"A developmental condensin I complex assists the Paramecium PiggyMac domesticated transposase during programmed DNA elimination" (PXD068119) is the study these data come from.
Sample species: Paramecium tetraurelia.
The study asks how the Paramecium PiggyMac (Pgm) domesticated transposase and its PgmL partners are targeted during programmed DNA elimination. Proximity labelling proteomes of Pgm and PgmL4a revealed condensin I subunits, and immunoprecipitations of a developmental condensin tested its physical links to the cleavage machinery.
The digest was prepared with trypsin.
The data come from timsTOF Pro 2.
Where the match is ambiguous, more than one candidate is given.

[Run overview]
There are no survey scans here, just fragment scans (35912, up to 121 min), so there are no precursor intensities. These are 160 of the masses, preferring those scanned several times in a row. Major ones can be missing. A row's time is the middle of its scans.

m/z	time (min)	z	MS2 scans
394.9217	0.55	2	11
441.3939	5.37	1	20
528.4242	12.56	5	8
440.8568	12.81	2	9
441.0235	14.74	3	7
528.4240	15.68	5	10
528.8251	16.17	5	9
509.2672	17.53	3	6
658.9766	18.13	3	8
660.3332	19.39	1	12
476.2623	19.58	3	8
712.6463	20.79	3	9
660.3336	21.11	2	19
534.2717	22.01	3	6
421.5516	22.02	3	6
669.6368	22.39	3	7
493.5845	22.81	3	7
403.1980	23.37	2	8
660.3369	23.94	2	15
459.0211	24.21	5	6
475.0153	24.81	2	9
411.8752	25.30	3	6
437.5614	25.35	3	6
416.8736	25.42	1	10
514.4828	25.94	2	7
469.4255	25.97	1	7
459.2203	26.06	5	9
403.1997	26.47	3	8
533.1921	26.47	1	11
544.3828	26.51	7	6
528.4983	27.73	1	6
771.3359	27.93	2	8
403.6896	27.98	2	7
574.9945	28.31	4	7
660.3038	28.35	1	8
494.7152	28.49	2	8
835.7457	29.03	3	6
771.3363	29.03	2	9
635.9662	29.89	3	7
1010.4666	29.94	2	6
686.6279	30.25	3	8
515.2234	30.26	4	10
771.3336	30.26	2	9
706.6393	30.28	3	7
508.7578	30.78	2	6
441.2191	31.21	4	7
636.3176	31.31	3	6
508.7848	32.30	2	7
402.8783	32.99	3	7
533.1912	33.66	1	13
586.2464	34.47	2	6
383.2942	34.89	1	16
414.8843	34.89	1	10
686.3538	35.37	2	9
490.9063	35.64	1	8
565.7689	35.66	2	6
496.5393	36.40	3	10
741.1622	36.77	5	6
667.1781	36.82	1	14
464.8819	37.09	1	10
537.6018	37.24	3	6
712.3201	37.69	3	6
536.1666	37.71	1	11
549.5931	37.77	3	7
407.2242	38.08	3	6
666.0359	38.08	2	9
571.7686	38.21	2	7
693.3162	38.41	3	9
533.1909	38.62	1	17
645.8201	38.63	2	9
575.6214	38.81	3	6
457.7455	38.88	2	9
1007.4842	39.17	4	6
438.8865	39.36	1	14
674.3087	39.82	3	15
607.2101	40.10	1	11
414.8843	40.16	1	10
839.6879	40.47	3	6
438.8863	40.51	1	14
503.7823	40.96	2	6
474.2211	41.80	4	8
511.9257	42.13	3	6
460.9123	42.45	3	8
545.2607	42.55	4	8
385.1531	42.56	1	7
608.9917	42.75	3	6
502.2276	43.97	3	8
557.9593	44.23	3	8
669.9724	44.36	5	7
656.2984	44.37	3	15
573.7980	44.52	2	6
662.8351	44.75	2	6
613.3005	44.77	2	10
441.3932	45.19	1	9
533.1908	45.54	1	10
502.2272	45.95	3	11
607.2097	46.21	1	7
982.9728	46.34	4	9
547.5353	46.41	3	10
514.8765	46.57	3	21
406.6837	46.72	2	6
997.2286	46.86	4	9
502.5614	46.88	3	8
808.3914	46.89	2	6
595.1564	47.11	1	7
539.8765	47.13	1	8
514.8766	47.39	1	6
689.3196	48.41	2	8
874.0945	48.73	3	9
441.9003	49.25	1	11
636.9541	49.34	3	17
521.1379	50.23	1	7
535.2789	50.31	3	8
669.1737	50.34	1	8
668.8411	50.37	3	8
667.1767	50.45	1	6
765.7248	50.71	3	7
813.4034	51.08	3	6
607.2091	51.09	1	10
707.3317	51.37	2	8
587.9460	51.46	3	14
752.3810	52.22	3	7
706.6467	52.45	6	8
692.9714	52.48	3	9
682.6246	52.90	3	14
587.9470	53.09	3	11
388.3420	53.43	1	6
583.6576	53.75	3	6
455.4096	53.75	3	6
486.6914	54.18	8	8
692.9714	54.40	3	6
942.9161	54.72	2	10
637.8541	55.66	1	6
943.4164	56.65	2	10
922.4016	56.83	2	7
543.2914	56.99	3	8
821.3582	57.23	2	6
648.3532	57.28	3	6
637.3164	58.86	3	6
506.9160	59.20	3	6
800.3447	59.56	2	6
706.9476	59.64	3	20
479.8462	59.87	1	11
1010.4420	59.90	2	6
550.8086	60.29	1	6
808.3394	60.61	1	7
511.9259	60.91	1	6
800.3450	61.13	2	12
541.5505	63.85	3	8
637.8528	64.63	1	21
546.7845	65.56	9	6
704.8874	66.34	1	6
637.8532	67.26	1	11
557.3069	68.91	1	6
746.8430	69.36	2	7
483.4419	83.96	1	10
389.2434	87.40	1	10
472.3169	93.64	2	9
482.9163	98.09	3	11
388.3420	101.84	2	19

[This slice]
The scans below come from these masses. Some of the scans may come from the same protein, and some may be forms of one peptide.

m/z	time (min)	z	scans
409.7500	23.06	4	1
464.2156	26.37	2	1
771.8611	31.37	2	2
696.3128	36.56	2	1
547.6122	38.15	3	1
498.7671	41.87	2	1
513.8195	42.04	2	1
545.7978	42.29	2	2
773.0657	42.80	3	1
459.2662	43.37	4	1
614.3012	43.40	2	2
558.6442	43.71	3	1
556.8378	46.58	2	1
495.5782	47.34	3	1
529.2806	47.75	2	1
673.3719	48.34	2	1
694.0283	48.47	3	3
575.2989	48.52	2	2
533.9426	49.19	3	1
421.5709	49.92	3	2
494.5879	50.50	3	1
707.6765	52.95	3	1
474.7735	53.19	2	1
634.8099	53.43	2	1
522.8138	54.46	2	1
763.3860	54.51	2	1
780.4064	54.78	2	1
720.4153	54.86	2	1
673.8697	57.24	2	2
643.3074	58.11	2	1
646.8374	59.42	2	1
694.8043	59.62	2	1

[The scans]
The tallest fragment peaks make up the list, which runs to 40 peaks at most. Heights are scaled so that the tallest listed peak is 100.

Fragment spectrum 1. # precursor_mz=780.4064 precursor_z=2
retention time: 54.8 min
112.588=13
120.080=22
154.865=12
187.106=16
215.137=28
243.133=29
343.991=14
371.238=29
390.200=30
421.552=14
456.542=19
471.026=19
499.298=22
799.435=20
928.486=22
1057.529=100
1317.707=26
Fragment matches:
  371.24 y_3 +PVR
  499.30 y_4 +Q
  799.44 y_7 +SNV
  928.49 y_8 +E
  1057.53 y_9 +E
  243.13 b_2 +EI
  390.20 b_3 +F
  215.14 a_2
  120.08 imm. F
Top hit: EIFLEESNVQPVR
Est. probability: 99%
Source protein: Serine/threonine-protein phosphatase (GSPATT00005882001, A0BZR3)

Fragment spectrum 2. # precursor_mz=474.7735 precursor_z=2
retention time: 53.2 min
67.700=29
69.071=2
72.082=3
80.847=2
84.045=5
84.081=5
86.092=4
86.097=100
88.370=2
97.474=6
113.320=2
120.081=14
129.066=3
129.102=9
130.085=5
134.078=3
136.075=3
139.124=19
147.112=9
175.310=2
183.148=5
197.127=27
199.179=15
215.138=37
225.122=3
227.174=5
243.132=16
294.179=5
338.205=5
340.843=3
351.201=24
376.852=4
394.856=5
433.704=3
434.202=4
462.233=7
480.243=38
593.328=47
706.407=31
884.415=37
Fragment matches:
  147.11 y_1 +K
  294.18 y_2 +F
  351.20 y_3 +G
  480.24 y_4 +E
  593.33 y_5 +I
  706.41 y_6 +I
  243.13 b_2 +EI
  129.10 y_1-H2O
  130.09 y_1-NH3
  462.23 y_4-H2O
  225.12 b_2-H2O
  338.21 b_3-H2O
  215.14 a_2
  199.18 internal II-CO
  227.17 internal II
  84.05 imm. E-H2O
  84.08 imm. K-NH3
  86.10 imm. L/I
  120.08 imm. F
Top hit: EIIIEGFK
Est. probability: 99%
Source protein: Structural maintenance of chromosomes protein (GSPATT00012024001, A0D0A5)

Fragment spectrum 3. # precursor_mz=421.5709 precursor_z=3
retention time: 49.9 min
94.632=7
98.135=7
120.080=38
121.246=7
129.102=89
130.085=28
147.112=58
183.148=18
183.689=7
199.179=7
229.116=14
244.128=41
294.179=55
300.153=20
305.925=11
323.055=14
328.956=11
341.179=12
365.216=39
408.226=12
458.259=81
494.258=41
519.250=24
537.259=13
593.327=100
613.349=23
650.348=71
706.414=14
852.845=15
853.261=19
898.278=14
Fragment matches:
  147.11 y_1 +K
  294.18 y_2 +F
  408.23 y_3 +N
  537.26 y_4 +E
  650.35 y_5 +I
  613.35 b_5
  129.10 y_1-H2O
  130.09 y_1-NH3
  519.25 y_4-H2O
  120.08 imm. F
Top hit: KLEEIIENFK
Est. probability: 95%
Source protein: B box-type domain-containing protein (GSPATT00025555001, A0EC02)

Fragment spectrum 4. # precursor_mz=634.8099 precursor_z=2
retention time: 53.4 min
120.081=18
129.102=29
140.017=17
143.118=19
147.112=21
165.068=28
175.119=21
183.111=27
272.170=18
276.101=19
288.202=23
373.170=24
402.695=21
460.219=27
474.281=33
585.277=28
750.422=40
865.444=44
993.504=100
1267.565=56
Fragment matches:
  175.12 y_1 +R
  288.20 y_2 +I
  474.28 y_3 +W
  750.42 y_5 +YI
  865.44 y_6 +D
  993.50 y_7 +Q
  276.10 b_2 +M[+15.9949]Q
Top hit: M[+15.9949]QQDYIWIR
Est. probability: 99%
Source protein: Uncharacterized protein (GSPATT00035614001, A0C6R8)

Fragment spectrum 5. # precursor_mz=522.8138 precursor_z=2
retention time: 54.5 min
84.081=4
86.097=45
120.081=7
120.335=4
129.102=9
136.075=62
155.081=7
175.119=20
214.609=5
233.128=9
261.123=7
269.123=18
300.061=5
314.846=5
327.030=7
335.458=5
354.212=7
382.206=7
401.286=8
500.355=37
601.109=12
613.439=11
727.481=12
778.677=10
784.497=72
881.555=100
Fragment matches:
  175.12 y_1 +R
  401.29 y_3 +LL
  500.36 y_4 +V
  613.44 y_5 +I
  727.48 y_6 +N
  784.50 y_7 +G
  881.56 y_8 +P
  261.12 b_2 +YP
  233.13 a_2
  155.08 internal PG
  269.12 internal PGN
  382.21 internal PGNI
  86.10 imm. L/I
  136.08 imm. Y
Top hit: YPGNIVLLR
Est. probability: 99%
Source protein: Serine/threonine-protein phosphatase (GSPATT00005882001, A0BZR3)

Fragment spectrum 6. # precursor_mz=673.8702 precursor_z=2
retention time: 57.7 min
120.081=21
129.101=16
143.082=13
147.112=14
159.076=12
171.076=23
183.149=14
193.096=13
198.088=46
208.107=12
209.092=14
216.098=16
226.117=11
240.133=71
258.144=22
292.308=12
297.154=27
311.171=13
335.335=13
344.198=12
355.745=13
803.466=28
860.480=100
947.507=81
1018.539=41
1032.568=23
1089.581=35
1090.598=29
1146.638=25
Fragment matches:
  147.11 y_1 +K
  860.48 y_7
  947.51 y_8 +S
  1018.54 y_9 +A
  1089.58 y_10 +A
  159.08 b_2 +AS
  258.14 b_3 +V
  129.10 y_1-H2O
  240.13 b_3-H2O
  311.17 b_4-H2O
  143.08 internal AA
  120.08 imm. F
Top hit: ASVAASPFVE[+57.0215]ALK
Est. probability: 70%
Source protein: Histidine kinase/HSP90-like ATPase domain-containing protein (GSPATT00027802001, A0BE04), if the peptide is right

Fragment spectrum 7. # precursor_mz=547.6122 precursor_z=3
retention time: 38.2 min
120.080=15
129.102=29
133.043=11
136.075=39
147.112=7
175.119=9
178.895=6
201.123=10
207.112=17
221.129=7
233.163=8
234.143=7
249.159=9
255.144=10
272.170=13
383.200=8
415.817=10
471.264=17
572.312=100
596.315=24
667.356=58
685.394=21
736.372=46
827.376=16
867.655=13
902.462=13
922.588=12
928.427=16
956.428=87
Fragment matches:
  175.12 y_1 +R
  272.17 y_2 +P
  471.26 y_4 +AQ
  572.31 y_5 +T
  685.39 y_6 +L
  596.32 b_4
  667.36 b_5 +A
  827.38 b_6 +C[+57.0215]
  956.43 b_7 +E
  255.14 y_2-NH3
  383.20 y_3-NH3
  928.43 a_7
  133.04 imm. C(cam)
  136.08 imm. Y
Top hit: RLYYAC[+57.0215]ELTAQPR
Est. probability: 99%
Source protein: Tr-type G domain-containing protein (GSPATT00037624001, A0CEH0)

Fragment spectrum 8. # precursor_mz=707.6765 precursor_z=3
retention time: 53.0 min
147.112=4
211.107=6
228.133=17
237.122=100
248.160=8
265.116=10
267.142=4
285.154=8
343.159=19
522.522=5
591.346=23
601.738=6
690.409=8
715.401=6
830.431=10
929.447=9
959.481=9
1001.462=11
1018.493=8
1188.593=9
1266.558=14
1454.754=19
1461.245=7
Fragment matches:
  147.11 y_1 +K
  248.16 y_2 +T
  591.35 y_5 +PFV
  690.41 y_6 +V
  1454.75 y_13
  265.12 b_2 +TY
  237.12 a_2
  228.13 internal NI
  343.16 internal NID
Top hit: TYEDSAPTSHNIDVPFVTK
Est. probability: 90%
Source protein: Eukaryotic translation initiation factor 5A (GSPATT00027311001, A0EI43)

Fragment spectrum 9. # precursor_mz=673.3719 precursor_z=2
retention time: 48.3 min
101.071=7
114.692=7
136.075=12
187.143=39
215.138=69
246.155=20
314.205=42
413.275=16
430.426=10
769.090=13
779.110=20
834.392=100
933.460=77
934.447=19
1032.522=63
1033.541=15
Fragment matches:
  246.16 y_2 +AR
  834.39 y_8
  933.46 y_9 +V
  1032.52 y_10 +V
  215.14 b_2 +TL
  314.21 b_3 +V
  413.28 b_4 +V
  187.14 a_2
Top hit: TLVVVGTVTDDAR
Est. probability: 90%
Source protein: Large ribosomal subunit protein uL15/eL18 domain-containing protein (GSPATT00033257001, A0BXY7)

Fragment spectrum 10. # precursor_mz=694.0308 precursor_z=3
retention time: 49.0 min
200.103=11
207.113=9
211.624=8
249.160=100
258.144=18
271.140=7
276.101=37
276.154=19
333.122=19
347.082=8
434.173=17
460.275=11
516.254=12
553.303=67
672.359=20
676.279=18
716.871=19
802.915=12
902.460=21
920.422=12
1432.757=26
Fragment matches:
  276.15 y_2 +EK
  460.28 y_4 +AI
  672.36 y_6 +PD
  716.87 y_12^2+
  802.92 y_14^2+ +AT
  902.46 y_16^2+ +AQ
  258.14 y_2-H2O
  249.16 a_2
  200.10 internal AQ
  271.14 internal AQA
Top hit: IYAQATPLH[+57.0215]ENLPDAIEK
Est. probability: 25%
Runners-up: IYAQATPLHE[+57.0215]NLPDAIEK (15%)
Same sequence; the site is what is uncertain.
Source protein: Tr-type G domain-containing protein (GSPATT00037624001, A0CEH0), if the peptide is right

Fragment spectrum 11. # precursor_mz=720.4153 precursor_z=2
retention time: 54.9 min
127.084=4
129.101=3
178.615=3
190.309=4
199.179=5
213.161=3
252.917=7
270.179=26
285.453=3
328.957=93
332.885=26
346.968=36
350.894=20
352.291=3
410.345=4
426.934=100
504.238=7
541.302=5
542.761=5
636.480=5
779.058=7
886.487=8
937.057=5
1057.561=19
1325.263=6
Fragment matches:
  504.24 y_4
  886.49 y_8
  1057.56 y_10 +GN
  270.18 b_3 +GVL
  129.10 a_2
Top hit: GVLIGNGVLINNEK
Est. probability: 90%
Source protein: Carboxypeptidase (GSPATT00009983001, A0CSE4)

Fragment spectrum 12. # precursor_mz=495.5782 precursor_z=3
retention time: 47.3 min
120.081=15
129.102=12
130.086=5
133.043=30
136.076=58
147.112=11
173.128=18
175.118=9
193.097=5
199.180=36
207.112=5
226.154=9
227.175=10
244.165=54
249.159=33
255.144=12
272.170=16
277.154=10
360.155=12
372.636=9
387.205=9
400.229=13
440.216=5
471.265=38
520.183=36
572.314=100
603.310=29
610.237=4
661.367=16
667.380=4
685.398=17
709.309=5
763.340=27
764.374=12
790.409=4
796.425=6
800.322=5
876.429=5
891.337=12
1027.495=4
Against scan 7, this peptide measures about 156.10 Da lighter. Shared peaks include scan 7's y_1, y_2, y_4, y_5 and y_6. Shifted by that mass: scan 7's b_4 to 440.22 (b_3 here), b_7 to 800.32 (b_6 here).
Fragment matches:
  175.12 y_1 +R
  272.17 y_2 +P
  400.23 y_3 +Q
  471.27 y_4 +A
  572.31 y_5 +T
  685.40 y_6 +L
  277.15 b_2 +LY
  440.22 b_3 +Y
  800.32 b_6 +AC[+57.0215]E
  255.14 y_2-NH3
  667.38 y_6-H2O
  796.43 y_7-H2O
  1027.50 y_9-H2O
  249.16 a_2
  133.04 imm. C(cam)
  136.08 imm. Y
Top hit: LYYAC[+57.0215]ELTAQPR
Est. probability: 99%
Source protein: Tr-type G domain-containing protein (GSPATT00037624001, A0CEH0)

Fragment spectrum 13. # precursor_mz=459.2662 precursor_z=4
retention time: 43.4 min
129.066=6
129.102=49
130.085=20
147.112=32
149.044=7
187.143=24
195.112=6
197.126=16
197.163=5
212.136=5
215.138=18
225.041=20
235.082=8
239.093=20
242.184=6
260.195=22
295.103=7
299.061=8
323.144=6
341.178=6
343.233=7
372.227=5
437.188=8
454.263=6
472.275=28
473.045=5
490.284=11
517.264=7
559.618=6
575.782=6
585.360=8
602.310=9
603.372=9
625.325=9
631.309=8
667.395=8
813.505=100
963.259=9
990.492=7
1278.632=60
Fragment matches:
  147.11 y_1 +K
  260.20 y_2 +L
  490.28 y_4 +TE
  603.37 y_5 +L
  813.51 y_7 +PI
  343.23 b_3 +KTL
  472.28 b_4 +E
  585.36 b_5 +I
  129.10 y_1-H2O
  130.09 y_1-NH3
  242.18 y_2-H2O
  212.14 b_2-H2O
  454.26 b_4-H2O
  187.14 internal TL-CO
  197.13 internal TL-H2O
  215.14 internal TL
  323.14 internal ANH
  437.19 internal NANH
  667.40 internal PILTEL
Top hit: KTLEINANHPILTELK
Est. probability: 99%
Source protein: Histidine kinase/HSP90-like ATPase domain-containing protein (GSPATT00027802001, A0BE04)

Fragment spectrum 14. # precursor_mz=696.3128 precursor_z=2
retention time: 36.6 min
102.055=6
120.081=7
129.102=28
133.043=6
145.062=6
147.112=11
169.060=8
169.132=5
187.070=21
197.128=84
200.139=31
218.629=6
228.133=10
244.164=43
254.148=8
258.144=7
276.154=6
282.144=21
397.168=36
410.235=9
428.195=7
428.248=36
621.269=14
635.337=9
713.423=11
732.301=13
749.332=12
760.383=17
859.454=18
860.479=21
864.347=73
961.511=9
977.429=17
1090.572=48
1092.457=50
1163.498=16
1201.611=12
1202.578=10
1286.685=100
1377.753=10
Fragment matches:
  147.11 y_1 +K
  276.15 y_2 +E
  621.27 y_5 +TED
  749.33 y_6 +Q
  864.35 y_7 +D
  977.43 y_8 +L
  1092.46 y_9 +D
  187.07 b_2 +EG
  129.10 y_1-H2O
  258.14 y_2-H2O
  732.30 y_6-NH3
  169.06 b_2-H2O
  282.14 b_3-H2O
  397.17 b_4-H2O
  102.06 a_1
Top hit: EGLDLDQTEDEK
Est. probability: 99%
Source protein: Histidine kinase/HSP90-like ATPase domain-containing protein (GSPATT00027802001, A0BE04)

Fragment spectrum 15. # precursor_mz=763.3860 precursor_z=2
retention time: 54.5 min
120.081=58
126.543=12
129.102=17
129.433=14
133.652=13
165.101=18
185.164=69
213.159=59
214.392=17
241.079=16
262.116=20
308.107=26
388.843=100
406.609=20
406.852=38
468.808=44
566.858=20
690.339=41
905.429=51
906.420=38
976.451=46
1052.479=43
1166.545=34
Fragment matches:
  690.34 y_6
  905.43 y_8 +SQ
  1166.55 y_10 +NF
  213.16 b_2 +VL
  129.10 y_1-H2O
  906.42 b_8-NH3
  185.16 a_2
  120.08 imm. F
Top hit: VLFNFSQSQVDNK
Est. probability: 90%
Source protein: Uncharacterized protein (GSPATT00022104001, A0E0W9)

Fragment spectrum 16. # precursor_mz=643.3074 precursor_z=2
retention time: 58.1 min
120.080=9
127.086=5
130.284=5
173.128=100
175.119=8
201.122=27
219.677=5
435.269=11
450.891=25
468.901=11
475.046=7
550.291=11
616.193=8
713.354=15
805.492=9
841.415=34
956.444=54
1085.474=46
Fragment matches:
  175.12 y_1 +R
  435.27 y_3 +FI
  550.29 y_4 +D
  713.35 y_5 +Y
  841.42 y_6 +Q
  956.44 y_7 +D
  1085.47 y_8 +E
  201.12 b_2 +SL
  173.13 a_2
  120.08 imm. F
Top hit: SLEDQYDFIR
Est. probability: 99%
Source protein: Structural maintenance of chromosomes protein (GSPATT00012024001, A0D0A5)

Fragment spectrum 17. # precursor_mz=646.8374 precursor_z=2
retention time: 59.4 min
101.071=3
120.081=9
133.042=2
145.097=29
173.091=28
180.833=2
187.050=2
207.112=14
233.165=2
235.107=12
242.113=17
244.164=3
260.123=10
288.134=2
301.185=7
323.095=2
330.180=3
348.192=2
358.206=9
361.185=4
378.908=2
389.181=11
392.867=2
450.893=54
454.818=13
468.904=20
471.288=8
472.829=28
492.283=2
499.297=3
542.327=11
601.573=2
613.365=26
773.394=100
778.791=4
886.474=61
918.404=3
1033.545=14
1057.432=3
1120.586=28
Fragment matches:
  244.16 y_2 +PK
  301.19 y_3 +G
  358.21 y_4 +G
  471.29 y_5 +L
  542.33 y_6 +A
  613.37 y_7 +A
  773.39 y_8 +C[+57.0215]
  886.47 y_9 +L
  1033.55 y_10 +F
  1120.59 y_11 +S
  173.09 b_2 +TA
  260.12 b_3 +S
  242.11 b_3-H2O
  389.18 b_4-H2O
  145.10 a_2
  207.11 internal SF-CO
  235.11 internal SF
  330.18 internal SFL-H2O
  348.19 internal SFL
  120.08 imm. F
  133.04 imm. C(cam)
Top hit: TASFLC[+57.0215]AALGGPK
Est. probability: 99%
Source protein: Group 1 truncated hemoglobin (GSPATT00019583001, Q3SEB2)

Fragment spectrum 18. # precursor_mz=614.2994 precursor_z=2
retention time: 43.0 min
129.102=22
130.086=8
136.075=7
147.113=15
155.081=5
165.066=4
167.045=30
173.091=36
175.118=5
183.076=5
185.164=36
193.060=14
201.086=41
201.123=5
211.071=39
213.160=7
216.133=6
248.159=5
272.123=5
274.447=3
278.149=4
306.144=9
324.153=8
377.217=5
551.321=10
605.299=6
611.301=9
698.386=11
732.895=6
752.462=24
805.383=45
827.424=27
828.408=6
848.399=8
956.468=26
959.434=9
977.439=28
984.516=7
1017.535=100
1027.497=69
Fragment matches:
  147.11 y_1 +K
  551.32 y_4 +YQI
  698.39 y_5 +F
  827.42 y_6 +E
  956.47 y_7 +E
  1027.50 y_8 +A
  201.09 b_2 +AE
  272.12 b_3 +A
  129.10 y_1-H2O
  130.09 y_1-NH3
  183.08 b_2-H2O
  173.09 a_2
  605.30 precursor-H2O^2+
  136.08 imm. Y
Top hit: AEAEEFYQIK
Est. probability: 99%
Source protein: Uncharacterized protein (GSPATT00030750001, A0BNJ5)

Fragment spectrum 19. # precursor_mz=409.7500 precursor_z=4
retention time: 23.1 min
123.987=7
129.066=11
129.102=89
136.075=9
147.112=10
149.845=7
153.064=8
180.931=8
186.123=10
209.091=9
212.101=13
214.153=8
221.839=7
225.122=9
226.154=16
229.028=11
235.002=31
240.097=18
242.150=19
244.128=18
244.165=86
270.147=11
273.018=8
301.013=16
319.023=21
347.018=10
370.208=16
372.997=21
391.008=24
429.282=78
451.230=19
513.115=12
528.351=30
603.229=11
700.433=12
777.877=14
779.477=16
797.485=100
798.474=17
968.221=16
Fragment matches:
  147.11 y_1 +K
  244.17 y_2 +P
  429.28 y_4 +GK
  528.35 y_5 +V
  700.43 y_7 +TA
  797.49 y_8 +P
  242.15 b_2 +IQ
  370.21 b_3 +Q
  129.10 y_1-H2O
  226.15 y_2-H2O
  779.48 y_8-H2O
  225.12 b_2-NH3
  214.15 a_2
  186.12 internal GK
  244.13 internal DK
  270.15 internal PTA
Top hit: IQQLIDKPTAVGKPK
Est. probability: 99%
Source protein: BZIP domain-containing protein (GSPATT00031118001, A0BQS2)

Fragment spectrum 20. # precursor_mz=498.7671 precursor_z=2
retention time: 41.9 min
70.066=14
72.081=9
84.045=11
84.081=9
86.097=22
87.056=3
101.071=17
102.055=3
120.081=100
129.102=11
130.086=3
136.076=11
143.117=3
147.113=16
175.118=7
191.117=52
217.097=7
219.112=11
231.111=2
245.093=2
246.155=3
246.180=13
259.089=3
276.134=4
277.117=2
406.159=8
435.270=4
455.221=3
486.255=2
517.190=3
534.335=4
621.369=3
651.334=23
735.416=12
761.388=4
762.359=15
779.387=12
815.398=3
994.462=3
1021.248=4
Fragment matches:
  175.12 y_1 +R
  435.27 y_3 +FI
  534.34 y_4 +V
  621.37 y_5 +S
  735.42 y_6 +N
  245.09 b_2-NH3
  72.08 imm. V
  86.10 imm. L/I
  87.06 imm. N
  120.08 imm. F
Top hit: FNNSVFIR
Est. probability: 98%
Source protein: Polyadenylate-binding protein (GSPATT00030569001, A0BN15)

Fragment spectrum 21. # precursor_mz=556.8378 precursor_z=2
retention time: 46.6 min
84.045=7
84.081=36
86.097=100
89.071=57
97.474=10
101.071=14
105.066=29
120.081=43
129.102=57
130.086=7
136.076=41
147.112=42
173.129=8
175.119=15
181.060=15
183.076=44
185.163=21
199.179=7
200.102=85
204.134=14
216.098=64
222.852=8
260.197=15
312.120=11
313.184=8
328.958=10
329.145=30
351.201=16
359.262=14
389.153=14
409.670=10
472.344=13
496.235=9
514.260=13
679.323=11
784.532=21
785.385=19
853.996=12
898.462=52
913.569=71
Fragment matches:
  147.11 y_1 +K
  260.20 y_2 +L
  359.26 y_3 +V
  472.34 y_4 +L
  784.53 y_7 +AQI
  913.57 y_8 +E
  200.10 b_2 +AQ
  329.15 b_3 +E
  129.10 y_1-H2O
  130.09 y_1-NH3
  183.08 b_2-NH3
  312.12 b_3-NH3
  313.18 internal AQI
  84.05 imm. E-H2O
  84.08 imm. K-NH3
  86.10 imm. L/I
  101.07 imm. Q
Top hit: AQEAQILVLK
Est. probability: 99%
Source protein: Structural maintenance of chromosomes protein (GSPATT00012024001, A0D0A5)

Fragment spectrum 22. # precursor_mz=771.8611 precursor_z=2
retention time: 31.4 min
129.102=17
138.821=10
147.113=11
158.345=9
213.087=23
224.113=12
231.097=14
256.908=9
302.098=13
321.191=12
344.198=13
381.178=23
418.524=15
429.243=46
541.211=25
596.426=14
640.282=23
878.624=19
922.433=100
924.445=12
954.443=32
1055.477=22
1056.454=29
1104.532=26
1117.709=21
Fragment matches:
  147.11 y_1 +K
  381.18 y_3 +M[+15.9949]S
  541.21 y_4 +C[+57.0215]
  640.28 y_5 +V
  954.44 y_8 +SNI
  1055.48 y_9 +T
  231.10 b_2 +ET
  129.10 y_1-H2O
  213.09 b_2-H2O
Top hit: ETVSATSNIVC[+57.0215]M[+15.9949]SK
Est. probability: 99%
Source protein: Tr-type G domain-containing protein (GSPATT00037624001, A0CEH0)

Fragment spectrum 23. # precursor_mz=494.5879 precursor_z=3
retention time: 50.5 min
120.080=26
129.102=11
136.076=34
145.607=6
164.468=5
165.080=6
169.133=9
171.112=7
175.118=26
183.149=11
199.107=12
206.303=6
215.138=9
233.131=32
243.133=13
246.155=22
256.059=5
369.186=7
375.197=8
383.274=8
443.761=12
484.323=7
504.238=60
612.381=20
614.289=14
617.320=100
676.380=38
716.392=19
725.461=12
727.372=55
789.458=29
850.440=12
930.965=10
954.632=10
Fragment matches:
  175.12 y_1 +R
  246.16 y_2 +A
  375.20 y_3 +E
  504.24 y_4 +E
  617.32 y_5 +L
  716.39 y_6 +V
  243.13 b_2 +IE
  215.14 a_2
  136.08 imm. Y
Top hit: IETATYSVLEEAR
Est. probability: 99%
Source protein: Isopropylmalate dehydrogenase-like domain-containing protein (GSPATT00025896001, A0EE35)

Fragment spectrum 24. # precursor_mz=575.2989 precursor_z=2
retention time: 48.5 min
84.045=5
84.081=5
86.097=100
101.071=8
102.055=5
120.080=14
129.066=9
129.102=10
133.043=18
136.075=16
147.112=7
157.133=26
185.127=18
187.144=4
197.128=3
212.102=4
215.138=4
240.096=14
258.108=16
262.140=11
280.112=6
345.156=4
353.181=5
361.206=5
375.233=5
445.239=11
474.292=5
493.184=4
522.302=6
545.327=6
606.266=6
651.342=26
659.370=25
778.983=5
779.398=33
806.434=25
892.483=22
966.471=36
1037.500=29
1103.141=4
Fragment matches:
  375.23 y_3 +LSR
  522.30 y_4 +F
  651.34 y_5 +E
  779.40 y_6 +Q
  892.48 y_7 +I
  258.11 b_2 +EQ
  240.10 b_2-H2O
  353.18 b_3-H2O
  102.06 a_1
  84.05 imm. E-H2O
  86.10 imm. L/I
  101.07 imm. Q
  120.08 imm. F
Top hit: EQIQEFLSR
Est. probability: 99%
Source protein: Polyadenylate-binding protein (GSPATT00030569001, A0BN15)

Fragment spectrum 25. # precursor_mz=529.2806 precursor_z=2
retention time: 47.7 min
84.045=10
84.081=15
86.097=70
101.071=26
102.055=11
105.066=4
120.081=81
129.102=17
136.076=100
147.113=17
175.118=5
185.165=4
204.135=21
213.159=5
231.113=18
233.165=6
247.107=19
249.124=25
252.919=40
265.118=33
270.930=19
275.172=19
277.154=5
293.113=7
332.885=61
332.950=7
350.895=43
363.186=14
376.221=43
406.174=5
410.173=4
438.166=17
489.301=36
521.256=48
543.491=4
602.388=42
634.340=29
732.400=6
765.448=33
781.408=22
Fragment matches:
  147.11 y_1 +K
  204.14 y_2 +G
  275.17 y_3 +A
  376.22 y_4 +T
  489.30 y_5 +L
  602.39 y_6 +L
  765.45 y_7 +Y
  293.11 b_2 +EY
  129.10 y_1-H2O
  438.17 b_3-H2O
  102.06 a_1
  265.12 a_2
  277.15 internal YL
  84.05 imm. E-H2O
  84.08 imm. K-NH3
  86.10 imm. L/I
  136.08 imm. Y
Top hit: EYYLLTAGK
Est. probability: 99%
Source protein: Uncharacterized protein (GSPATT00035614001, A0C6R8)

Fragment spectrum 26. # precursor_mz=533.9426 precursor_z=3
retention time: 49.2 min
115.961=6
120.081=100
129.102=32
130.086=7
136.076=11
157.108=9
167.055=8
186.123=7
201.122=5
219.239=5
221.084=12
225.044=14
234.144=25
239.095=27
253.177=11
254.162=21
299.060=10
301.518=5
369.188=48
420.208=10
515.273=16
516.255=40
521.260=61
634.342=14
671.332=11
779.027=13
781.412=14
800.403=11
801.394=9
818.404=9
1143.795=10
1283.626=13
Fragment matches:
  234.14 y_2 +SK
  420.21 y_4 +GE
  521.26 y_5 +T
  634.34 y_6 +I
  781.41 y_7 +F
  671.33 b_6
  818.40 b_7 +F
  129.10 y_1-H2O
  130.09 y_1-NH3
  800.40 b_7-H2O
  120.08 imm. F
Top hit: EGQKDIFFITGESK selected as M+1
Est. probability: 90%
Source protein: Histidine kinase/HSP90-like ATPase domain-containing protein (GSPATT00027802001, A0BE04)

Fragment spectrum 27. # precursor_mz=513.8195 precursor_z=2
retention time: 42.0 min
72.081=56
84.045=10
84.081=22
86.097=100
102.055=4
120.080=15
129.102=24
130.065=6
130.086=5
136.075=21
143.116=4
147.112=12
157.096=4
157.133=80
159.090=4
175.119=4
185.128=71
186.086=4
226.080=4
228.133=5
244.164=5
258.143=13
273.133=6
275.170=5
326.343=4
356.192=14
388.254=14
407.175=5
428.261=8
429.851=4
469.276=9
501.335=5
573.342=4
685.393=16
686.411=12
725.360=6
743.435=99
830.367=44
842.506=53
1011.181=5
Fragment matches:
  147.11 y_1 +K
  275.17 y_2 +Q
  388.25 y_3 +L
  501.34 y_4 +L
  686.41 y_6 +GQ
  743.44 y_7 +G
  842.51 y_8 +V
  185.13 b_2 +AL
  129.10 y_1-H2O
  130.09 y_1-NH3
  258.14 y_2-NH3
  157.13 a_2
  157.10 internal VG
  186.09 internal GQ
  356.19 internal GGQL
  72.08 imm. V
  84.05 imm. Q-NH3
  84.08 imm. K-NH3
  86.10 imm. L/I
Top hit: ALVGGQLLQK
Est. probability: 99%
Source protein: BZIP domain-containing protein (GSPATT00031118001, A0BQS2)

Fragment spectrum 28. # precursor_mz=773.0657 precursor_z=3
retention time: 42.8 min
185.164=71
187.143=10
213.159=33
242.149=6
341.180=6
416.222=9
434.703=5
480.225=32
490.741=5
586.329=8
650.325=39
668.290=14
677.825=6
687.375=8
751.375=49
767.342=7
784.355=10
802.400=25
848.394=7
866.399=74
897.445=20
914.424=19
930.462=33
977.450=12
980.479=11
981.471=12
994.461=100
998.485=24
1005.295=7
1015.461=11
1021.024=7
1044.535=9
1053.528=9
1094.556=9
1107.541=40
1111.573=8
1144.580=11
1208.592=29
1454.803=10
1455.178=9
Fragment matches:
  480.23 y_4
  650.33 y_6 +GI
  751.38 y_7 +T
  866.40 y_8 +D
  994.46 y_9 +Q
  1107.54 y_10 +I
  1208.59 y_11 +T
  213.16 b_2 +IV
  416.22 y_4-CH4SO
  586.33 y_6-CH4SO
  687.38 y_7-CH4SO
  802.40 y_8-CH4SO
  848.39 y_8-H2O
  930.46 y_9-CH4SO
  185.16 a_2
  242.15 internal IQ
  341.18 internal PDK
Top hit: IVPDKNNNTLTIQDTGIGM[+15.9949]TR
Est. probability: 90%
Source protein: Histidine kinase/HSP90-like ATPase domain-containing protein (GSPATT00027802001, A0BE04)

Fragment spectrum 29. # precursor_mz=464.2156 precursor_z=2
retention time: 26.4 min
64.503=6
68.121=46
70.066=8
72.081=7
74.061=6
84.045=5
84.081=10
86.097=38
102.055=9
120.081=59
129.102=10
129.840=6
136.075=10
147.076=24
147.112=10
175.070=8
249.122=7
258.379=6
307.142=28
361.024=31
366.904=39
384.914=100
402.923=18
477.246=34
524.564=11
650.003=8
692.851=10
Fragment matches:
  147.11 y_1 +K
  307.14 y_2 +C[+57.0215]
  477.25 y_4 +GL
  175.07 b_2 +SS
  129.10 y_1-H2O
  147.08 a_2
  84.05 imm. E-H2O
  84.08 imm. K-NH3
  86.10 imm. L/I
  102.06 imm. E
  120.08 imm. F
Top hit: SSFEGLC[+57.0215]K
Est. probability: 95%
Source protein: Histidine kinase/HSP90-like ATPase domain-containing protein (GSPATT00027802001, A0BE04)

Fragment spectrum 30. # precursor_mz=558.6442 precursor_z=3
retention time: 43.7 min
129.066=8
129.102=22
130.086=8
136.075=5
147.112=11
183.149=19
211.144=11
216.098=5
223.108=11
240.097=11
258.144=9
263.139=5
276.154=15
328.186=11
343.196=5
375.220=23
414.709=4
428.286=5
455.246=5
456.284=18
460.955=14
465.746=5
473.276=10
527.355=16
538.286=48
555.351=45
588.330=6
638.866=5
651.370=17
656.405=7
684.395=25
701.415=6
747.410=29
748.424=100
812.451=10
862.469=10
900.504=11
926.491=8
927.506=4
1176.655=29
Fragment matches:
  147.11 y_1 +K
  276.15 y_2 +E
  375.22 y_3 +V
  538.29 y_4 +Y
  651.37 y_5 +I
  748.42 y_6 +P
  862.47 y_7 +N
  343.20 b_3 +KVD
  456.28 b_4 +L
  555.35 b_5 +V
  684.40 b_6 +E
  812.45 b_7 +Q
  926.49 b_8 +N
  129.10 y_1-H2O
  130.09 y_1-NH3
  258.14 y_2-H2O
  211.14 b_2-NH3
  428.29 a_4
  527.36 a_5
  263.14 internal YV
  328.19 internal VDL
  473.28 internal PIYV
  136.08 imm. Y
Top hit: KVDLVEQNPIYVEK
Est. probability: 99%
Source protein: Alpha N-terminal protein methyltransferase 1 (GSPATT00030451001, A0BMP8)

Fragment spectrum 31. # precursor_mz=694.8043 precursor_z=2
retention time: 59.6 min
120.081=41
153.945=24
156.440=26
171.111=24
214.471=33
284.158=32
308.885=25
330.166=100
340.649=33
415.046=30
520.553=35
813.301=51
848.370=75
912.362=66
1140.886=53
Fragment matches:
  813.30 y_6
  912.36 y_7 +V
  330.17 b_3 +[+42.0106]-SSL
  848.37 y_7-CH4SO
  120.08 imm. F
Top hit: [+42.0106]-SSLFVQC[+57.0215]M[+15.9949]AC[+57.0215]K
Est. probability: 90%
Source protein: B box-type domain-containing protein (GSPATT00025555001, A0EC02)

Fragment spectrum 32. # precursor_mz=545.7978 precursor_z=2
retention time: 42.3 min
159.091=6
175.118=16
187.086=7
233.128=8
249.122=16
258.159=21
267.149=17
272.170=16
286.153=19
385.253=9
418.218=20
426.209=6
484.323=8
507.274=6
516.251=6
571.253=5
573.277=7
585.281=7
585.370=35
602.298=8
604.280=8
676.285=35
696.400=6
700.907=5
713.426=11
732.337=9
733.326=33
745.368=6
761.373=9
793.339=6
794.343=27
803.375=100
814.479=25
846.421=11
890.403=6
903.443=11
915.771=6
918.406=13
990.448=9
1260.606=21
Fragment matches:
  175.12 y_1 +R
  272.17 y_2 +P
  385.25 y_3 +L
  484.32 y_4 +V
  585.37 y_5 +T
  713.43 y_6 +Q
  814.48 y_7 +T
  696.40 y_6-NH3
  249.12 a_2
Top hit: EFTQTVLPR
Est. probability: 99%
Source protein: 1,4-alpha-glucan branching enzyme (GSPATT00021358001, A0DXF8)

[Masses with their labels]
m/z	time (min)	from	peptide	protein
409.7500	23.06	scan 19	IQQLIDKPTAVGKPK	BZIP domain-containing protein (A0BQS2)
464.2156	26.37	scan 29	SSFEGLC[+57.0215]K	Histidine kinase/HSP90-like ATPase domain-containing protein (A0BE04)
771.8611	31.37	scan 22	ETVSATSNIVC[+57.0215]M[+15.9949]SK	Tr-type G domain-containing protein (A0CEH0)
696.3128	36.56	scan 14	EGLDLDQTEDEK	Histidine kinase/HSP90-like ATPase domain-containing protein (A0BE04)
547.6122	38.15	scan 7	RLYYAC[+57.0215]ELTAQPR	Tr-type G domain-containing protein (A0CEH0)
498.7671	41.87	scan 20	FNNSVFIR	Polyadenylate-binding protein (A0BN15)
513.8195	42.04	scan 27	ALVGGQLLQK	BZIP domain-containing protein (A0BQS2)
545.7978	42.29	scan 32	EFTQTVLPR	1,4-alpha-glucan branching enzyme (A0DXF8)
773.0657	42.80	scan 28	IVPDKNNNTLTIQDTGIGM[+15.9949]TR	Histidine kinase/HSP90-like ATPase domain-containing protein (A0BE04)
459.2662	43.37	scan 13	KTLEINANHPILTELK	Histidine kinase/HSP90-like ATPase domain-containing protein (A0BE04)
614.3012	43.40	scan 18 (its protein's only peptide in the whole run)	AEAEEFYQIK	Uncharacterized protein (A0BNJ5) (rests on one peptide)
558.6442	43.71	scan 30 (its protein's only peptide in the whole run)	KVDLVEQNPIYVEK	Alpha N-terminal protein methyltransferase 1 (A0BMP8) (rests on one peptide)
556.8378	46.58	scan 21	AQEAQILVLK	Structural maintenance of chromosomes protein (A0D0A5)
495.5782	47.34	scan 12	LYYAC[+57.0215]ELTAQPR	Tr-type G domain-containing protein (A0CEH0)
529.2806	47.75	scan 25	EYYLLTAGK	Uncharacterized protein (A0C6R8)
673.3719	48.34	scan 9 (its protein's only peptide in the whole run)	TLVVVGTVTDDAR	Large ribosomal subunit protein uL15/eL18 domain-containing protein (A0BXY7) (rests on one peptide)
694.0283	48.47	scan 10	IYAQATPLH[+57.0215]ENLPDAIEK (only a guess)	Tr-type G domain-containing protein (A0CEH0), if the peptide is right
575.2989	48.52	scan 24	EQIQEFLSR	Polyadenylate-binding protein (A0BN15)
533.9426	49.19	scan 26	EGQKDIFFITGESK selected as M+1	Histidine kinase/HSP90-like ATPase domain-containing protein (A0BE04)
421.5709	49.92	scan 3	KLEEIIENFK	B box-type domain-containing protein (A0EC02)
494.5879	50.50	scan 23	IETATYSVLEEAR	Isopropylmalate dehydrogenase-like domain-containing protein (A0EE35)
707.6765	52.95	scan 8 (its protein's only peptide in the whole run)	TYEDSAPTSHNIDVPFVTK	Eukaryotic translation initiation factor 5A (A0EI43) (rests on one peptide)
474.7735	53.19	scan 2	EIIIEGFK	Structural maintenance of chromosomes protein (A0D0A5)
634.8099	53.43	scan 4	M[+15.9949]QQDYIWIR	Uncharacterized protein (A0C6R8)
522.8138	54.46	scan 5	YPGNIVLLR	Serine/threonine-protein phosphatase (A0BZR3)
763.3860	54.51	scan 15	VLFNFSQSQVDNK	Uncharacterized protein (A0E0W9)
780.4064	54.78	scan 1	EIFLEESNVQPVR	Serine/threonine-protein phosphatase (A0BZR3)
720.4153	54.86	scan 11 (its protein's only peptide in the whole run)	GVLIGNGVLINNEK	Carboxypeptidase (A0CSE4) (rests on one peptide)
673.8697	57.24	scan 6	ASVAASPFVE[+57.0215]ALK (uncertain)	Histidine kinase/HSP90-like ATPase domain-containing protein (A0BE04), if the peptide is right
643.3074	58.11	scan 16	SLEDQYDFIR	Structural maintenance of chromosomes protein (A0D0A5)
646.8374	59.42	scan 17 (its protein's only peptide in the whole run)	TASFLC[+57.0215]AALGGPK	Group 1 truncated hemoglobin (Q3SEB2) (rests on one peptide)
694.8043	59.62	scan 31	[+42.0106]-SSLFVQC[+57.0215]M[+15.9949]AC[+57.0215]K	B box-type domain-containing protein (A0EC02)

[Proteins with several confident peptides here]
- Scans 1 and 5: 2 peptides of Serine/threonine-protein phosphatase (GSPATT00005882001, A0BZR3). These scans cover residues 30-42 and 100-108 of its 303 residues.
- Scans 2, 16 and 21: 3 peptides of Structural maintenance of chromosomes protein (GSPATT00012024001, A0D0A5). These scans cover residues 5-12, 222-231 and 928-937 of its 1179 residues.
- Scans 3 and 31: 2 peptides of B box-type domain-containing protein (GSPATT00025555001, A0EC02). These scans cover residues 2-12 and 367-376 of its 446 residues.
- Scans 4 and 25: 2 peptides of Uncharacterized protein (GSPATT00035614001, A0C6R8). These scans cover residues 8-16 and 135-143 of its 204 residues.
- Scans 7, 12 and 22: 3 peptides of Tr-type G domain-containing protein (GSPATT00037624001, A0CEH0). These scans cover residues 553-566 and 699-711 of its 830 residues. Scan 10 may belong here too.
- Scans 13, 14, 26, 28 and 29: 5 peptides of Histidine kinase/HSP90-like ATPase domain-containing protein (GSPATT00027802001, A0BE04). These scans cover residues 73-93, 462-475, 523-534, 542-549 and 608-623 of its 708 residues. Scan 6 may belong here too.
- Scans 19 and 27: 2 peptides of BZIP domain-containing protein (GSPATT00031118001, A0BQS2). These scans cover residues 63-72 and 102-116 of its 322 residues.
- Scans 20 and 24: 2 peptides of Polyadenylate-binding protein (GSPATT00030569001, A0BN15). These scans cover residues 82-89 and 363-371 of its 625 residues.